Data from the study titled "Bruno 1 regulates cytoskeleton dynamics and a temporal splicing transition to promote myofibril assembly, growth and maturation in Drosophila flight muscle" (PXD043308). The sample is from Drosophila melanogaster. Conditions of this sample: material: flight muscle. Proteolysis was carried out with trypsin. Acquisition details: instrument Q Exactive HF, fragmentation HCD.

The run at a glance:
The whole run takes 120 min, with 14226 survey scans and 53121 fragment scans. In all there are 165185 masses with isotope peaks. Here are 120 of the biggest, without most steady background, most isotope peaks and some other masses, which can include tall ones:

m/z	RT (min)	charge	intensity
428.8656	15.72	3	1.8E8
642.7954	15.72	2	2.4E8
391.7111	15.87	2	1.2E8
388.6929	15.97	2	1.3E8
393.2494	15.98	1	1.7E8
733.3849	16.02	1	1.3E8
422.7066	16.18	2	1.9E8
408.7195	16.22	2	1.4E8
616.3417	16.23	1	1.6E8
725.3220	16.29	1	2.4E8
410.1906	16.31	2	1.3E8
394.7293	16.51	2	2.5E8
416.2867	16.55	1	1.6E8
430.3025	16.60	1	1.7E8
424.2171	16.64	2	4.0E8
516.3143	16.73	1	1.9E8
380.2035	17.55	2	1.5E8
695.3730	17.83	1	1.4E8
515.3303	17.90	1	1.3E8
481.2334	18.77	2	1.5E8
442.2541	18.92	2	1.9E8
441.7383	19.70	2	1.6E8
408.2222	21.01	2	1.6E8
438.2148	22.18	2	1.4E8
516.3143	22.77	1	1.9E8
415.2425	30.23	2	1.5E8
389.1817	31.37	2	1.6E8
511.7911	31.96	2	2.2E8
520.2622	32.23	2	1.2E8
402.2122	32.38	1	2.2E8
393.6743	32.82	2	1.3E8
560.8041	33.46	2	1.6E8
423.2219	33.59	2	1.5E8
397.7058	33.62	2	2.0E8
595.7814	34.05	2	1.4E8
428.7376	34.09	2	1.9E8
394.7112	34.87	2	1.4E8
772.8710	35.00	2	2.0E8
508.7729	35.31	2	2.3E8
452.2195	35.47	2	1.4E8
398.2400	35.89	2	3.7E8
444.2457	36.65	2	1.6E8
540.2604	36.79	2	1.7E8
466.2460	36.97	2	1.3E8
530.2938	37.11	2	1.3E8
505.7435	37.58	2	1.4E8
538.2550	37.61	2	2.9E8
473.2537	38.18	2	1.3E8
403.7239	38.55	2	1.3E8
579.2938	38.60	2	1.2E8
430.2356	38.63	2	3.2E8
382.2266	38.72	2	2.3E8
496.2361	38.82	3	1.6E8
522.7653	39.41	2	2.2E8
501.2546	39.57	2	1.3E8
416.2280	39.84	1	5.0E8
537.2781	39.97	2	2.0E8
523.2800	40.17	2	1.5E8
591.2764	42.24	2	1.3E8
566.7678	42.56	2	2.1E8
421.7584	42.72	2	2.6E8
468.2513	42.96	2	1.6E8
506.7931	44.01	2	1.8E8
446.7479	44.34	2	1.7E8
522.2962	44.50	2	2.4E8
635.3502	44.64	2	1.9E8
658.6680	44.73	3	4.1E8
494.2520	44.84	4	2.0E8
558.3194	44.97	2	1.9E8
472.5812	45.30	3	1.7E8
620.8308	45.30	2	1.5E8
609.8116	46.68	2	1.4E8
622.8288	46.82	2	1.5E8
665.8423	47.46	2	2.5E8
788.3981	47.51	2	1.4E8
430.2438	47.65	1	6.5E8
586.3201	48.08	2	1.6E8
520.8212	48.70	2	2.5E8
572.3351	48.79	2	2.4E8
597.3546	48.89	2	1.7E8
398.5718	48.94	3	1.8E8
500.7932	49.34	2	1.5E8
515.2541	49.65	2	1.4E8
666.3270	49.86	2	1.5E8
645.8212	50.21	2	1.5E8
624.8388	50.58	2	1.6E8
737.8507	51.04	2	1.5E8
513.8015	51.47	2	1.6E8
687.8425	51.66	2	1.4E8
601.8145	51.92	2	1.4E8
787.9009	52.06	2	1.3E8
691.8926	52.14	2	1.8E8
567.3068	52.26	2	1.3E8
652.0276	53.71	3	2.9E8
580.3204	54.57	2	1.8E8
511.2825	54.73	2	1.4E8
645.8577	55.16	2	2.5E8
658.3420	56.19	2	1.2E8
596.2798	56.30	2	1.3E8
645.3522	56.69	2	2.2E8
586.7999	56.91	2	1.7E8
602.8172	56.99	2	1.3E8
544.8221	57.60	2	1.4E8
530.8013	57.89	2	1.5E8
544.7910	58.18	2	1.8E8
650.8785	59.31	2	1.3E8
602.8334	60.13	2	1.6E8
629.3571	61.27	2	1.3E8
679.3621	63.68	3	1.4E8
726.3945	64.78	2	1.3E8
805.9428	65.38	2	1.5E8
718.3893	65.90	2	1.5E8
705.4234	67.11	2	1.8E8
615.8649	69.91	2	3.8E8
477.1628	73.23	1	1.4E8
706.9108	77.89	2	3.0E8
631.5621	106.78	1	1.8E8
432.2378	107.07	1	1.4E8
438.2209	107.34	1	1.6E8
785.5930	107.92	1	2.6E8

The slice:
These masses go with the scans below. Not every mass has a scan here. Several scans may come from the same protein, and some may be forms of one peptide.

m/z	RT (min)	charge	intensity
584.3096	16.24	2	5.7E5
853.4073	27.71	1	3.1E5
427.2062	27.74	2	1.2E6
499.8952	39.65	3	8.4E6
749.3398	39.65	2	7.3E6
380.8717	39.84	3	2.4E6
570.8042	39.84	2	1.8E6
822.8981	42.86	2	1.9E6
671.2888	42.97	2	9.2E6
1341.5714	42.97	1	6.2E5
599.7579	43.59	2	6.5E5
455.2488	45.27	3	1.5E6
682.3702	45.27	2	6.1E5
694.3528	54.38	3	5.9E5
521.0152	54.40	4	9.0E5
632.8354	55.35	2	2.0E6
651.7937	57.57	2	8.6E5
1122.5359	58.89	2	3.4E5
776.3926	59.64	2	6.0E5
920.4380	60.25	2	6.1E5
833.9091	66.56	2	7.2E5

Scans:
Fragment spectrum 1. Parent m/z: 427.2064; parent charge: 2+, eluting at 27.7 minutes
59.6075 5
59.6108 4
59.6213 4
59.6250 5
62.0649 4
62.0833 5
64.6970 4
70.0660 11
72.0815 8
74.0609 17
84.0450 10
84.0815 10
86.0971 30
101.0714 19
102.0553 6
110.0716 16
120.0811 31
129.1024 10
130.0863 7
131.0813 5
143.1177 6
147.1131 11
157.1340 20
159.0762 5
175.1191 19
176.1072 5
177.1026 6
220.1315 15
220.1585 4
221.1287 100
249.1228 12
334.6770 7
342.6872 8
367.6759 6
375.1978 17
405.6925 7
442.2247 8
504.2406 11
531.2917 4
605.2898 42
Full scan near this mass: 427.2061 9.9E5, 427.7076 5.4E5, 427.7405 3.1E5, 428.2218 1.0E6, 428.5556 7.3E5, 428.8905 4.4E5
Possible sequences:
1) TFTEAER	98%
Annotated peaks:
59.6075 5 unassigned
59.6108 4 unassigned
59.6213 4 unassigned
59.6250 5 unassigned
62.0649 4 unassigned
62.0833 5 unassigned
64.6970 4 unassigned
70.0660 11 unassigned
72.0815 8 unassigned
74.0609 17 a1
84.0450 10 imm E-H2O
84.0815 10 unassigned
86.0971 30 unassigned
101.0714 19 unassigned
102.0553 6 imm E
110.0716 16 unassigned
120.0811 31 imm F
129.1024 10 unassigned
130.0863 7 unassigned
131.0813 5 unassigned
143.1177 6 unassigned
147.1131 11 unassigned
157.1340 20 unassigned
159.0762 5 unassigned
175.1191 19 y1
176.1072 5 unassigned
177.1026 6 unassigned
220.1315 15 unassigned
220.1585 4 unassigned
221.1287 100 a2
249.1228 12 b2
334.6770 7 unassigned
342.6872 8 unassigned
367.6759 6 y6-H2O^2+
375.1978 17 y3
405.6925 7 unassigned
442.2247 8 unassigned
504.2406 11 y4
531.2917 4 unassigned
605.2898 42 y5

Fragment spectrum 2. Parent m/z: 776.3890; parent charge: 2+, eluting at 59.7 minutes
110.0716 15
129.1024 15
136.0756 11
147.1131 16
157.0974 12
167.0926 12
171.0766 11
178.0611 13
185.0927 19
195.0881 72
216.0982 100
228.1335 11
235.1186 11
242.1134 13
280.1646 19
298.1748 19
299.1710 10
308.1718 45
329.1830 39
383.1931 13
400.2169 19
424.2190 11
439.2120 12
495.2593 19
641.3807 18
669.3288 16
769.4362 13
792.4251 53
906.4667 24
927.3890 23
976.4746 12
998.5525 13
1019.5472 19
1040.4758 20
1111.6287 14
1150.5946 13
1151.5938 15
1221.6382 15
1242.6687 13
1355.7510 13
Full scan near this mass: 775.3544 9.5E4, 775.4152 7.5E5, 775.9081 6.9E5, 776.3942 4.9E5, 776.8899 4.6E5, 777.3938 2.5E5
Possible sequences:
1) ITPSILNFEQM[+15.9949]DK	90%
Annotated peaks:
110.0716 15 unassigned
129.1024 15 y1-H2O
136.0756 11 unassigned
147.1131 16 y1
157.0974 12 unassigned
167.0926 12 unassigned
171.0766 11 unassigned
178.0611 13 unassigned
185.0927 19 unassigned
195.0881 72 unassigned
216.0982 100 unassigned
228.1335 11 unassigned
235.1186 11 unassigned
242.1134 13 unassigned
280.1646 19 unassigned
298.1748 19 unassigned
299.1710 10 unassigned
308.1718 45 unassigned
329.1830 39 unassigned
383.1931 13 unassigned
400.2169 19 unassigned
424.2190 11 unassigned
439.2120 12 unassigned
495.2593 19 unassigned
641.3807 18 unassigned
669.3288 16 y11^2+
769.4362 13 unassigned
792.4251 53 unassigned
906.4667 24 unassigned
927.3890 23 y7
976.4746 12 y8-CH4SO
998.5525 13 unassigned
1019.5472 19 unassigned
1040.4758 20 y8
1111.6287 14 unassigned
1150.5946 13 unassigned
1151.5938 15 unassigned
1221.6382 15 unassigned
1242.6687 13 unassigned
1355.7510 13 unassigned

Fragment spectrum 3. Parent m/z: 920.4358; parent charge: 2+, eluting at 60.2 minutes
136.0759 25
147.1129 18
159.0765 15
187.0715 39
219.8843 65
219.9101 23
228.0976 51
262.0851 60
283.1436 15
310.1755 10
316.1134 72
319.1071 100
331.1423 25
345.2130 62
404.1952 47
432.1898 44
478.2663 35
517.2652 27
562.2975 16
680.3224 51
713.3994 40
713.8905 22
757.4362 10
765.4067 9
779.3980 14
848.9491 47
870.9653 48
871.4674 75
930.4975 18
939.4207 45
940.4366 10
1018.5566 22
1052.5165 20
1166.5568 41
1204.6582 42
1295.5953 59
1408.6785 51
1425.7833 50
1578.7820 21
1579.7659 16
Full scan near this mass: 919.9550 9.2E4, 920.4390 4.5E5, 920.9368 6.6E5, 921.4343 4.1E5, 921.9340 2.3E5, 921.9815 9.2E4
Possible sequences:
1) TC[+57.0215]GIIENIC[+57.0215]VYGDPTK	99%
Annotated peaks:
136.0759 25 imm Y
147.1129 18 y1
159.0765 15 unassigned
187.0715 39 unassigned
219.8843 65 unassigned
219.9101 23 unassigned
228.0976 51 unassigned
262.0851 60 b2
283.1436 15 unassigned
310.1755 10 unassigned
316.1134 72 unassigned
319.1071 100 b3
331.1423 25 int C[+57.0215]GI
345.2130 62 y3
404.1952 47 a4
432.1898 44 b4
478.2663 35 unassigned
517.2652 27 y5
562.2975 16 unassigned
680.3224 51 y6
713.3994 40 unassigned
713.8905 22 unassigned
757.4362 10 unassigned
765.4067 9 unassigned
779.3980 14 y7
848.9491 47 unassigned
870.9653 48 unassigned
871.4674 75 unassigned
930.4975 18 unassigned
939.4207 45 y8
940.4366 10 unassigned
1018.5566 22 unassigned
1052.5165 20 y9
1166.5568 41 y10
1204.6582 42 unassigned
1295.5953 59 y11
1408.6785 51 y12
1425.7833 50 unassigned
1578.7820 21 y14
1579.7659 16 unassigned

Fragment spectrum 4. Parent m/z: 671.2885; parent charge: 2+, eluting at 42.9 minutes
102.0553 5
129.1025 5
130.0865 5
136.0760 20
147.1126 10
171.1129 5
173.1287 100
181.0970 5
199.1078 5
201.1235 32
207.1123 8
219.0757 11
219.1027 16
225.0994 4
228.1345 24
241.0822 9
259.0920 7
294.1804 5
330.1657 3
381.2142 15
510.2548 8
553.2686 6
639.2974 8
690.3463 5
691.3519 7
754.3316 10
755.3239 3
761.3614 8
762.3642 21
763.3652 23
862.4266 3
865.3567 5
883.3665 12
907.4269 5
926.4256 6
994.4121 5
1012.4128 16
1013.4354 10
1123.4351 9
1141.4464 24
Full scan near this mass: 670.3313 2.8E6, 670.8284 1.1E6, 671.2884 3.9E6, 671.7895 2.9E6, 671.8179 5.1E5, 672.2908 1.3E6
Possible sequences:
1) SLEEEDEESFK	99%
Annotated peaks:
102.0553 5 imm E
129.1025 5 y1-H2O
130.0865 5 y1-NH3
136.0760 20 unassigned
147.1126 10 y1
171.1129 5 unassigned
173.1287 100 a2
181.0970 5 unassigned
199.1078 5 unassigned
201.1235 32 b2
207.1123 8 unassigned
219.0757 11 unassigned
219.1027 16 unassigned
225.0994 4 unassigned
228.1345 24 unassigned
241.0822 9 int EE-H2O
259.0920 7 int EE
294.1804 5 y2
330.1657 3 b3
381.2142 15 y3
510.2548 8 y4
553.2686 6 unassigned
639.2974 8 y5
690.3463 5 unassigned
691.3519 7 unassigned
754.3316 10 y6
755.3239 3 unassigned
761.3614 8 unassigned
762.3642 21 unassigned
763.3652 23 unassigned
862.4266 3 unassigned
865.3567 5 y7-H2O
883.3665 12 y7
907.4269 5 unassigned
926.4256 6 unassigned
994.4121 5 unassigned
1012.4128 16 y8
1013.4354 10 unassigned
1123.4351 9 y9-H2O
1141.4464 24 y9

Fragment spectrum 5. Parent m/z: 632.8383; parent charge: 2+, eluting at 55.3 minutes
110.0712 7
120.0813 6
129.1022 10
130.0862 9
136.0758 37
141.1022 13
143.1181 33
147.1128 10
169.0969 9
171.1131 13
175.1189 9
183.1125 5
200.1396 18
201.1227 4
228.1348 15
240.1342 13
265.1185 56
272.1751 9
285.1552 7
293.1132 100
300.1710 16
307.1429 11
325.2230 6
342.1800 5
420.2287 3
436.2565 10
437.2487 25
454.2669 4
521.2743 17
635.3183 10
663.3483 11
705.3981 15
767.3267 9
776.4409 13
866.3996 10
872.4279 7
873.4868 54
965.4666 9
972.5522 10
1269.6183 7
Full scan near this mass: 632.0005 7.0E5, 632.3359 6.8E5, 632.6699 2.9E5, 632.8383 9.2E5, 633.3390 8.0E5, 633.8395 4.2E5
Possible sequences:
1) YEVPAAITLC[+57.0215]K	90%
Annotated peaks:
110.0712 7 unassigned
120.0813 6 unassigned
129.1022 10 y1-H2O
130.0862 9 y1-NH3
136.0758 37 imm Y
141.1022 13 int PA-CO
143.1181 33 unassigned
147.1128 10 y1
169.0969 9 int PA
171.1131 13 unassigned
175.1189 9 unassigned
183.1125 5 unassigned
200.1396 18 unassigned
201.1227 4 unassigned
228.1348 15 unassigned
240.1342 13 int PAA
265.1185 56 a2
272.1751 9 unassigned
285.1552 7 unassigned
293.1132 100 b2
300.1710 16 unassigned
307.1429 11 y2
325.2230 6 unassigned
342.1800 5 unassigned
420.2287 3 y3
436.2565 10 unassigned
437.2487 25 y8^2+
454.2669 4 int PAAIT
521.2743 17 y4
635.3183 10 unassigned
663.3483 11 unassigned
705.3981 15 y6
767.3267 9 unassigned
776.4409 13 y7
866.3996 10 unassigned
872.4279 7 unassigned
873.4868 54 y8
965.4666 9 unassigned
972.5522 10 y9
1269.6183 7 unassigned

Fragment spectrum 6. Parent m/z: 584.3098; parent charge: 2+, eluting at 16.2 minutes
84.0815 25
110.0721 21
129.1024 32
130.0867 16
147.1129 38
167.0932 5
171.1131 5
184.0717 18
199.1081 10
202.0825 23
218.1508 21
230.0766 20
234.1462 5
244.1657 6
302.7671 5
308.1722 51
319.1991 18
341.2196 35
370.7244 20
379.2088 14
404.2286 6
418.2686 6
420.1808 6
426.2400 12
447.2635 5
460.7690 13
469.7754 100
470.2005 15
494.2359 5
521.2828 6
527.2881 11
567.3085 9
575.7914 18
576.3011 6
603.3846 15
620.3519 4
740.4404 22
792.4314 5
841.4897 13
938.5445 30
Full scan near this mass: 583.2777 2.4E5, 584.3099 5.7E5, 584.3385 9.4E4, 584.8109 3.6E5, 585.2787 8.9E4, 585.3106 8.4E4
Possible sequences:
1) NDPTHK[+57.0215]VTAK	75%
2) none of these	25%
Annotated peaks:
84.0815 25 imm K-NH3
110.0721 21 imm H
129.1024 32 y1-H2O
130.0867 16 y1-NH3
147.1129 38 y1
167.0932 5 unassigned
171.1131 5 int PT-CO
184.0717 18 unassigned
199.1081 10 int PT
202.0825 23 a2
218.1508 21 y2
230.0766 20 b2
234.1462 5 unassigned
244.1657 6 unassigned
302.7671 5 unassigned
308.1722 51 unassigned
319.1991 18 y3
341.2196 35 unassigned
370.7244 20 y6^2+
379.2088 14 unassigned
404.2286 6 unassigned
418.2686 6 y4
420.1808 6 unassigned
426.2400 12 unassigned
447.2635 5 unassigned
460.7690 13 y8-H2O^2+
469.7754 100 y8^2+
470.2005 15 unassigned
494.2359 5 unassigned
521.2828 6 int PTHK[+57.0215]
527.2881 11 y9^2+
567.3085 9 unassigned
575.7914 18 precursor-NH3^2+
576.3011 6 unassigned
603.3846 15 y5
620.3519 4 int PTHK[+57.0215]V
740.4404 22 y6
792.4314 5 unassigned
841.4897 13 y7
938.5445 30 y8

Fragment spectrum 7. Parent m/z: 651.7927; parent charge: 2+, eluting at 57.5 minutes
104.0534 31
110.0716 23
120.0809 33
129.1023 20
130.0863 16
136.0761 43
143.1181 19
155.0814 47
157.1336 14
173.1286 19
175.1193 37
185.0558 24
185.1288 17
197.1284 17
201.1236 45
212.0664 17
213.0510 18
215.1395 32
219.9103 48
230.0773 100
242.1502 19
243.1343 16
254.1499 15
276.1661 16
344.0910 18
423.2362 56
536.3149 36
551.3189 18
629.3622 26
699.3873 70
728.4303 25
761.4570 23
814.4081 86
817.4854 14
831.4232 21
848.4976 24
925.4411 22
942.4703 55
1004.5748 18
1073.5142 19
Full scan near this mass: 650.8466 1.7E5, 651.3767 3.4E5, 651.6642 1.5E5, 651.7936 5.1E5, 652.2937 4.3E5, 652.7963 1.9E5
Possible sequences:
1) DNMQDYIFTR	99%
Annotated peaks:
104.0534 31 imm M
110.0716 23 unassigned
120.0809 33 imm F
129.1023 20 unassigned
130.0863 16 unassigned
136.0761 43 imm Y
143.1181 19 unassigned
155.0814 47 unassigned
157.1336 14 unassigned
173.1286 19 unassigned
175.1193 37 y1
185.0558 24 unassigned
185.1288 17 unassigned
197.1284 17 unassigned
201.1236 45 unassigned
212.0664 17 b2-H2O
213.0510 18 b2-NH3
215.1395 32 unassigned
219.9103 48 unassigned
230.0773 100 b2
242.1502 19 unassigned
243.1343 16 unassigned
254.1499 15 unassigned
276.1661 16 y2
344.0910 18 b3-NH3
423.2362 56 y3
536.3149 36 y4
551.3189 18 unassigned
629.3622 26 unassigned
699.3873 70 y5
728.4303 25 unassigned
761.4570 23 unassigned
814.4081 86 y6
817.4854 14 unassigned
831.4232 21 unassigned
848.4976 24 unassigned
925.4411 22 y7-NH3
942.4703 55 y7
1004.5748 18 unassigned
1073.5142 19 y8

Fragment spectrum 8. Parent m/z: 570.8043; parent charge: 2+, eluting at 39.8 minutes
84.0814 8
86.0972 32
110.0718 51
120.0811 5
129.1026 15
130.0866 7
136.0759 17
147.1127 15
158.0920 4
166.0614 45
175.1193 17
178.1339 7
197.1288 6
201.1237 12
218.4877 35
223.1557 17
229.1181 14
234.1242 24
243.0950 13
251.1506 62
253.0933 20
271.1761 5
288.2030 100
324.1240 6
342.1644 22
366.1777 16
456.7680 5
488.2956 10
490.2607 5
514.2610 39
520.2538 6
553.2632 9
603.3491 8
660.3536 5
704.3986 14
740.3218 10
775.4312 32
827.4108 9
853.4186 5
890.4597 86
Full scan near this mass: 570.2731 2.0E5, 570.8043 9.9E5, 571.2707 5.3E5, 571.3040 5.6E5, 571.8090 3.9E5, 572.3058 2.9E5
Possible sequences:
1) IHDATISDLR	99%
Annotated peaks:
84.0814 8 unassigned
86.0972 32 imm L/I
110.0718 51 imm H
120.0811 5 unassigned
129.1026 15 unassigned
130.0866 7 unassigned
136.0759 17 unassigned
147.1127 15 unassigned
158.0920 4 y1-NH3
166.0614 45 unassigned
175.1193 17 y1
178.1339 7 unassigned
197.1288 6 unassigned
201.1237 12 int IS
218.4877 35 unassigned
223.1557 17 a2
229.1181 14 int DL
234.1242 24 unassigned
243.0950 13 unassigned
251.1506 62 b2
253.0933 20 int HD
271.1761 5 y2-NH3
288.2030 100 y2
324.1240 6 unassigned
342.1644 22 unassigned
366.1777 16 b3
456.7680 5 unassigned
488.2956 10 unassigned
490.2607 5 y4
514.2610 39 y9^2+
520.2538 6 b5-H2O
553.2632 9 unassigned
603.3491 8 y5
660.3536 5 unassigned
704.3986 14 y6
740.3218 10 unassigned
775.4312 32 y7
827.4108 9 unassigned
853.4186 5 unassigned
890.4597 86 y8

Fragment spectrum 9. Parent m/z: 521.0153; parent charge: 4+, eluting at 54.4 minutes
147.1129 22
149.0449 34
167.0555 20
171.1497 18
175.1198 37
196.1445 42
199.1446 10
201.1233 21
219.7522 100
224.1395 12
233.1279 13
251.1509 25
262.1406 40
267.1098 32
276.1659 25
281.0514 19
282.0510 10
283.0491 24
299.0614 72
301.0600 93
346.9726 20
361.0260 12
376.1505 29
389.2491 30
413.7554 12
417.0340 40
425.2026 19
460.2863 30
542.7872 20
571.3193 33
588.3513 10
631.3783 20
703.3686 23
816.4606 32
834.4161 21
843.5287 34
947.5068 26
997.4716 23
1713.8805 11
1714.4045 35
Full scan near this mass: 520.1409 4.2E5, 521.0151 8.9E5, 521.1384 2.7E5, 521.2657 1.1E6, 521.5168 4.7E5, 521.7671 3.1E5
Possible sequences:
1) LHEHAFLVHYMDQAITR	99%
Annotated peaks:
147.1129 22 unassigned
149.0449 34 unassigned
167.0555 20 unassigned
171.1497 18 unassigned
175.1198 37 y1
196.1445 42 unassigned
199.1446 10 unassigned
201.1233 21 unassigned
219.7522 100 unassigned
224.1395 12 unassigned
233.1279 13 unassigned
251.1509 25 b2
262.1406 40 unassigned
267.1098 32 unassigned
276.1659 25 y2
281.0514 19 unassigned
282.0510 10 unassigned
283.0491 24 unassigned
299.0614 72 unassigned
301.0600 93 unassigned
346.9726 20 unassigned
361.0260 12 unassigned
376.1505 29 unassigned
389.2491 30 y3
413.7554 12 unassigned
417.0340 40 unassigned
425.2026 19 unassigned
460.2863 30 y4
542.7872 20 b9^2+
571.3193 33 y5-NH3
588.3513 10 y5
631.3783 20 unassigned
703.3686 23 y6
816.4606 32 unassigned
834.4161 21 y7
843.5287 34 unassigned
947.5068 26 b8
997.4716 23 y8
1713.8805 11 unassigned
1714.4045 35 unassigned

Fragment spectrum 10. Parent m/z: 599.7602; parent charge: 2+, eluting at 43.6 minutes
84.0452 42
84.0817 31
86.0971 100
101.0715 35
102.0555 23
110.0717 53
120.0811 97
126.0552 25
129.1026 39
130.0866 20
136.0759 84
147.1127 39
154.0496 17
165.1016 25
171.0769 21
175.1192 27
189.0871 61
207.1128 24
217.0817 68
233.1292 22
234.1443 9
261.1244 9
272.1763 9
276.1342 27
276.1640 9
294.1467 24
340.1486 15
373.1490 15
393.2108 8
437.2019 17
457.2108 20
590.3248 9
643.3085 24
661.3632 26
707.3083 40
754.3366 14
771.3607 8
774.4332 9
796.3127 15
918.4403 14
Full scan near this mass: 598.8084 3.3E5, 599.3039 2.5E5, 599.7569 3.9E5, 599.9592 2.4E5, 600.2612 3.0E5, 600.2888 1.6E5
Possible sequences:
1) SEFQSYYM[+15.9949]K	99%
Annotated peaks:
84.0452 42 imm E-H2O
84.0817 31 imm K-NH3
86.0971 100 unassigned
101.0715 35 imm Q
102.0555 23 imm E
110.0717 53 unassigned
120.0811 97 imm F
126.0552 25 unassigned
129.1026 39 y1-H2O
130.0866 20 y1-NH3
136.0759 84 imm Y
147.1127 39 y1
154.0496 17 unassigned
165.1016 25 unassigned
171.0769 21 unassigned
175.1192 27 unassigned
189.0871 61 a2
207.1128 24 unassigned
217.0817 68 b2
233.1292 22 unassigned
234.1443 9 unassigned
261.1244 9 unassigned
272.1763 9 unassigned
276.1342 27 unassigned
276.1640 9 unassigned
294.1467 24 y2
340.1486 15 unassigned
373.1490 15 unassigned
393.2108 8 y3-CH4SO
437.2019 17 unassigned
457.2108 20 y3
590.3248 9 unassigned
643.3085 24 y5-CH4SO
661.3632 26 unassigned
707.3083 40 y5
754.3366 14 unassigned
771.3607 8 unassigned
774.4332 9 unassigned
796.3127 15 unassigned
918.4403 14 y7-CH4SO

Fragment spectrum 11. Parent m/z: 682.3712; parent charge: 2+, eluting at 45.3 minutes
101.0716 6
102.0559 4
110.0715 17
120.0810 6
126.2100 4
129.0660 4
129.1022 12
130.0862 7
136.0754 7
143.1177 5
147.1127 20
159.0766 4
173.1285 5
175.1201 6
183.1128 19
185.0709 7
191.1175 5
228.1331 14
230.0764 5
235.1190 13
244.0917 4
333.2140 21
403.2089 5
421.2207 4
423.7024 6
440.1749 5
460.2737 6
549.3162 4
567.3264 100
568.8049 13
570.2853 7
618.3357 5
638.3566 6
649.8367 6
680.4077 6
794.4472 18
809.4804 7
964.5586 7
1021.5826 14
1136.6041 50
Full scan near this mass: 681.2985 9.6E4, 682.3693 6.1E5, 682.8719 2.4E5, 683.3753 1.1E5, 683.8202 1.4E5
Possible sequences:
1) GAVDGGLNIPHSVK	99%
Annotated peaks:
101.0716 6 a2
102.0559 4 unassigned
110.0715 17 imm H
120.0810 6 unassigned
126.2100 4 unassigned
129.0660 4 b2
129.1022 12 y1-H2O
130.0862 7 y1-NH3
136.0754 7 unassigned
143.1177 5 unassigned
147.1127 20 y1
159.0766 4 unassigned
173.1285 5 unassigned
175.1201 6 unassigned
183.1128 19 unassigned
185.0709 7 unassigned
191.1175 5 unassigned
228.1331 14 b3
230.0764 5 int DGG
235.1190 13 int PH
244.0917 4 unassigned
333.2140 21 y3
403.2089 5 unassigned
421.2207 4 int PHSV
423.7024 6 unassigned
440.1749 5 unassigned
460.2737 6 unassigned
549.3162 4 y5-H2O
567.3264 100 y5
568.8049 13 y11^2+
570.2853 7 b7
618.3357 5 y12^2+
638.3566 6 unassigned
649.8367 6 unassigned
680.4077 6 y6
794.4472 18 y7
809.4804 7 unassigned
964.5586 7 y9
1021.5826 14 y10
1136.6041 50 y11

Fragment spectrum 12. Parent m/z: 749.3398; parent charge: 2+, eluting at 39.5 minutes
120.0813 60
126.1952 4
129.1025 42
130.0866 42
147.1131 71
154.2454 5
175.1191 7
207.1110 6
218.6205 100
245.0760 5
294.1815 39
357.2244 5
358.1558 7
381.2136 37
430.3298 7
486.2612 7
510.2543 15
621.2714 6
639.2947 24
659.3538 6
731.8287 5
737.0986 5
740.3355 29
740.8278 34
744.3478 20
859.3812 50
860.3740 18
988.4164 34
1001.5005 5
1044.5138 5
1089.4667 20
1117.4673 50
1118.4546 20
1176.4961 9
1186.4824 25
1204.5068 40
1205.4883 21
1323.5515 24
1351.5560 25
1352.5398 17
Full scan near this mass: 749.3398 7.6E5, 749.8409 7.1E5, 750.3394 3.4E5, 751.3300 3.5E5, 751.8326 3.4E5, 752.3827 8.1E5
Relative to scan 4, this peptide measures about 156.10 Da heavier. The peaks in common include that scan's y1, y2, y3, y4 and y5. Shifted by that mass: scan 4's b2 to 357.2244 (b3 here), b3 to 486.2612 (b4 here).
Possible sequences:
1) RSLEEEDEESFK	99%
Annotated peaks:
120.0813 60 imm F
126.1952 4 unassigned
129.1025 42 y1-H2O
130.0866 42 y1-NH3
147.1131 71 y1
154.2454 5 unassigned
175.1191 7 unassigned
207.1110 6 unassigned
218.6205 100 unassigned
245.0760 5 int ED
294.1815 39 y2
357.2244 5 b3
358.1558 7 unassigned
381.2136 37 y3
430.3298 7 unassigned
486.2612 7 b4
510.2543 15 y4
621.2714 6 unassigned
639.2947 24 y5
659.3538 6 unassigned
731.8287 5 unassigned
737.0986 5 unassigned
740.3355 29 precursor-H2O^2+
740.8278 34 precursor-NH3^2+
744.3478 20 b6
859.3812 50 b7
860.3740 18 unassigned
988.4164 34 b8
1001.5005 5 unassigned
1044.5138 5 unassigned
1089.4667 20 a9
1117.4673 50 b9
1118.4546 20 unassigned
1176.4961 9 a10
1186.4824 25 b10-H2O
1204.5068 40 b10
1205.4883 21 unassigned
1323.5515 24 y11-H2O
1351.5560 25 b11
1352.5398 17 unassigned

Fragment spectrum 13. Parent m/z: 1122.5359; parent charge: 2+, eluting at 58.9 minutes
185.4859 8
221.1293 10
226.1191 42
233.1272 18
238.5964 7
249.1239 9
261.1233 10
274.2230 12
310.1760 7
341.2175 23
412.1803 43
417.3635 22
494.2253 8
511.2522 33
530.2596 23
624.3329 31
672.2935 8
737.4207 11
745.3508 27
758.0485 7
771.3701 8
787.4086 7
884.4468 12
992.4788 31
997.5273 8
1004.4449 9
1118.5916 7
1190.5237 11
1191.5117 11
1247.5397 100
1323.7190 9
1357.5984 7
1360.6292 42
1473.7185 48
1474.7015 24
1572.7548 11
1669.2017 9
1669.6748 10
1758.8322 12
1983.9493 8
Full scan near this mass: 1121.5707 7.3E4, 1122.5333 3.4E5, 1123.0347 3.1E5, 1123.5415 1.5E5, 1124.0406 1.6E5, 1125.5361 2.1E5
Possible sequences:
1) PYPQGEVLIGGEC[+57.0215]VSQGYYK	99%
Annotated peaks:
185.4859 8 unassigned
221.1293 10 unassigned
226.1191 42 int PQ
233.1272 18 a2
238.5964 7 unassigned
249.1239 9 unassigned
261.1233 10 b2
274.2230 12 unassigned
310.1760 7 y2
341.2175 23 int LIGG
412.1803 43 int PQGE
417.3635 22 unassigned
494.2253 8 unassigned
511.2522 33 int PQGEV
530.2596 23 y4
624.3329 31 int PQGEVL
672.2935 8 b6
737.4207 11 unassigned
745.3508 27 y6
758.0485 7 unassigned
771.3701 8 b7
787.4086 7 unassigned
884.4468 12 b8
992.4788 31 y18^2+
997.5273 8 b9
1004.4449 9 y8
1118.5916 7 unassigned
1190.5237 11 y10
1191.5117 11 unassigned
1247.5397 100 y11
1323.7190 9 unassigned
1357.5984 7 unassigned
1360.6292 42 y12
1473.7185 48 y13
1474.7015 24 unassigned
1572.7548 11 y14
1669.2017 9 unassigned
1669.6748 10 unassigned
1758.8322 12 y16
1983.9493 8 y18

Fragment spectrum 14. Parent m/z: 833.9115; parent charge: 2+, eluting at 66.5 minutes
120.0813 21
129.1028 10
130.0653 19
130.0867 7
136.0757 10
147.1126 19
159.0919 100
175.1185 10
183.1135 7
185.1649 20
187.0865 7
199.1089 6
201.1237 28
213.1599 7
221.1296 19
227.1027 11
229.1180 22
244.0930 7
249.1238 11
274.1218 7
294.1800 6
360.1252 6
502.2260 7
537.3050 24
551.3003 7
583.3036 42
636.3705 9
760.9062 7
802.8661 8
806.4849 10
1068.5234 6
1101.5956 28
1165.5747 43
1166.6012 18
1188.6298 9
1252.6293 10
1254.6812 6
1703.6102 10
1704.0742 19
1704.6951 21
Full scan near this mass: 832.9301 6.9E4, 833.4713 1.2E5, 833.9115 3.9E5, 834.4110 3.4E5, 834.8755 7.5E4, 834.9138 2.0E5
Possible sequences:
1) EVWSPDM[+15.9949]GLVTAAFK	99%
Annotated peaks:
120.0813 21 imm F
129.1028 10 y1-H2O
130.0653 19 unassigned
130.0867 7 y1-NH3
136.0757 10 unassigned
147.1126 19 y1
159.0919 100 imm W
175.1185 10 unassigned
183.1135 7 unassigned
185.1649 20 int LV-CO
187.0865 7 unassigned
199.1089 6 unassigned
201.1237 28 a2
213.1599 7 int LV
221.1296 19 unassigned
227.1027 11 unassigned
229.1180 22 b2
244.0930 7 unassigned
249.1238 11 unassigned
274.1218 7 unassigned
294.1800 6 y2
360.1252 6 unassigned
502.2260 7 b4
537.3050 24 y5
551.3003 7 y11-CH4SO^2+
583.3036 42 y11^2+
636.3705 9 y6
760.9062 7 unassigned
802.8661 8 unassigned
806.4849 10 y8
1068.5234 6 y10
1101.5956 28 y11-CH4SO
1165.5747 43 y11
1166.6012 18 unassigned
1188.6298 9 y12-CH4SO
1252.6293 10 y12
1254.6812 6 unassigned
1703.6102 10 unassigned
1704.0742 19 unassigned
1704.6951 21 unassigned

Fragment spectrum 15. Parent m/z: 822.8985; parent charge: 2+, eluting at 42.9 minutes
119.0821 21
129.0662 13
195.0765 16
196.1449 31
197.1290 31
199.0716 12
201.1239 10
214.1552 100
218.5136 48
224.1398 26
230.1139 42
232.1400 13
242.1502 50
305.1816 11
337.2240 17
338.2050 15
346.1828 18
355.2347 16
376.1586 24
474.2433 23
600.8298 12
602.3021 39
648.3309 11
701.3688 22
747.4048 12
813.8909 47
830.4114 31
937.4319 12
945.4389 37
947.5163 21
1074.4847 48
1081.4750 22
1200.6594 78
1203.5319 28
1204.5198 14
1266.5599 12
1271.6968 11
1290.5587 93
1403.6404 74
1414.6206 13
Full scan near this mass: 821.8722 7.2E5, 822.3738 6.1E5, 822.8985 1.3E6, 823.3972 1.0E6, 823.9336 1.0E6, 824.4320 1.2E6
Possible sequences:
1) QILSEEDEVQQNGR	99%
Annotated peaks:
119.0821 21 unassigned
129.0662 13 unassigned
195.0765 16 unassigned
196.1449 31 unassigned
197.1290 31 unassigned
199.0716 12 unassigned
201.1239 10 int LS
214.1552 100 a2
218.5136 48 unassigned
224.1398 26 b2-H2O
230.1139 42 unassigned
232.1400 13 y2
242.1502 50 b2
305.1816 11 unassigned
337.2240 17 b3-H2O
338.2050 15 b3-NH3
346.1828 18 y3
355.2347 16 b3
376.1586 24 unassigned
474.2433 23 y4
600.8298 12 unassigned
602.3021 39 y5
648.3309 11 unassigned
701.3688 22 y6
747.4048 12 unassigned
813.8909 47 precursor-H2O^2+
830.4114 31 y7
937.4319 12 unassigned
945.4389 37 y8
947.5163 21 unassigned
1074.4847 48 y9
1081.4750 22 unassigned
1200.6594 78 unassigned
1203.5319 28 y10
1204.5198 14 unassigned
1266.5599 12 unassigned
1271.6968 11 unassigned
1290.5587 93 y11
1403.6404 74 y12
1414.6206 13 unassigned
Probable co-eluting peptide: TQFGQGSGPEDAYSAK [z=2] - b2 230.1139, y3 305.1816, y9 937.4319, y11 1081.4750, y13 1266.5599

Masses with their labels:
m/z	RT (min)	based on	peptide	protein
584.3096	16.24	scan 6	NDPTHK[+57.0215]VTAK (uncertain)	RpL5, if the peptide is right
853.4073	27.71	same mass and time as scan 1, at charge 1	TFTEAER	Acsl
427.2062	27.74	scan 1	TFTEAER	Acsl
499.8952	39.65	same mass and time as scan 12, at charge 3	RSLEEEDEESFK	RpL5
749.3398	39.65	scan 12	RSLEEEDEESFK	RpL5
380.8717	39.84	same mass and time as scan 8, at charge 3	IHDATISDLR	Psat
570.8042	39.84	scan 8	IHDATISDLR	Psat
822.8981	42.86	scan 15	QILSEEDEVQQNGR	Acsl
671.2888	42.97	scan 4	SLEEEDEESFK	RpL5
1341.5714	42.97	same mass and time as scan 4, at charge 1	SLEEEDEESFK	RpL5
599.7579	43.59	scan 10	SEFQSYYM[+15.9949]K	anon-66Db
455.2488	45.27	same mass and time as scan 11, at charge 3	GAVDGGLNIPHSVK	RpL5
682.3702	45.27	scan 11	GAVDGGLNIPHSVK	RpL5
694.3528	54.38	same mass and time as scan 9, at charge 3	LHEHAFLVHYMDQAITR	anon-66Db
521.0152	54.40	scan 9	LHEHAFLVHYMDQAITR	anon-66Db
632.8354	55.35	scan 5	YEVPAAITLC[+57.0215]K	Acsl
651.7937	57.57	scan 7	DNMQDYIFTR	anon-66Db
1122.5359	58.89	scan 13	PYPQGEVLIGGEC[+57.0215]VSQGYYK	Acsl
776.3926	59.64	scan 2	ITPSILNFEQM[+15.9949]DK	Psat
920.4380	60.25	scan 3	TC[+57.0215]GIIENIC[+57.0215]VYGDPTK	Acsl
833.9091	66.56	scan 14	EVWSPDM[+15.9949]GLVTAAFK	Acsl

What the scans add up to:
- Scans 1, 3, 5, 13, 14 and 15: 6 peptides of long-chain-fatty-acid--CoA ligase (Acsl, A0A0B4KFE4). These scans cover residues 121-134, 148-154, 531-550, 611-626 and 683-708 of its 728 residues.
- Scans 2 and 8: 2 peptides of Phosphoserine aminotransferase (Psat, Q9VAN0). These scans cover residues 47-56 and 217-229 of its 364 residues.
- Scans 4, 11 and 12: 3 peptides of Large ribosomal subunit protein uL18 (RpL5, Q9W5R8). These scans cover residues 165-178 and 209-220 of its 299 residues. Scan 6 may belong here too.
- Scans 7, 9 and 10: 3 peptides of ANON-66Db protein (anon-66Db, P91617). These scans cover residues 124-133, 247-255 and 343-359 of its 436 residues.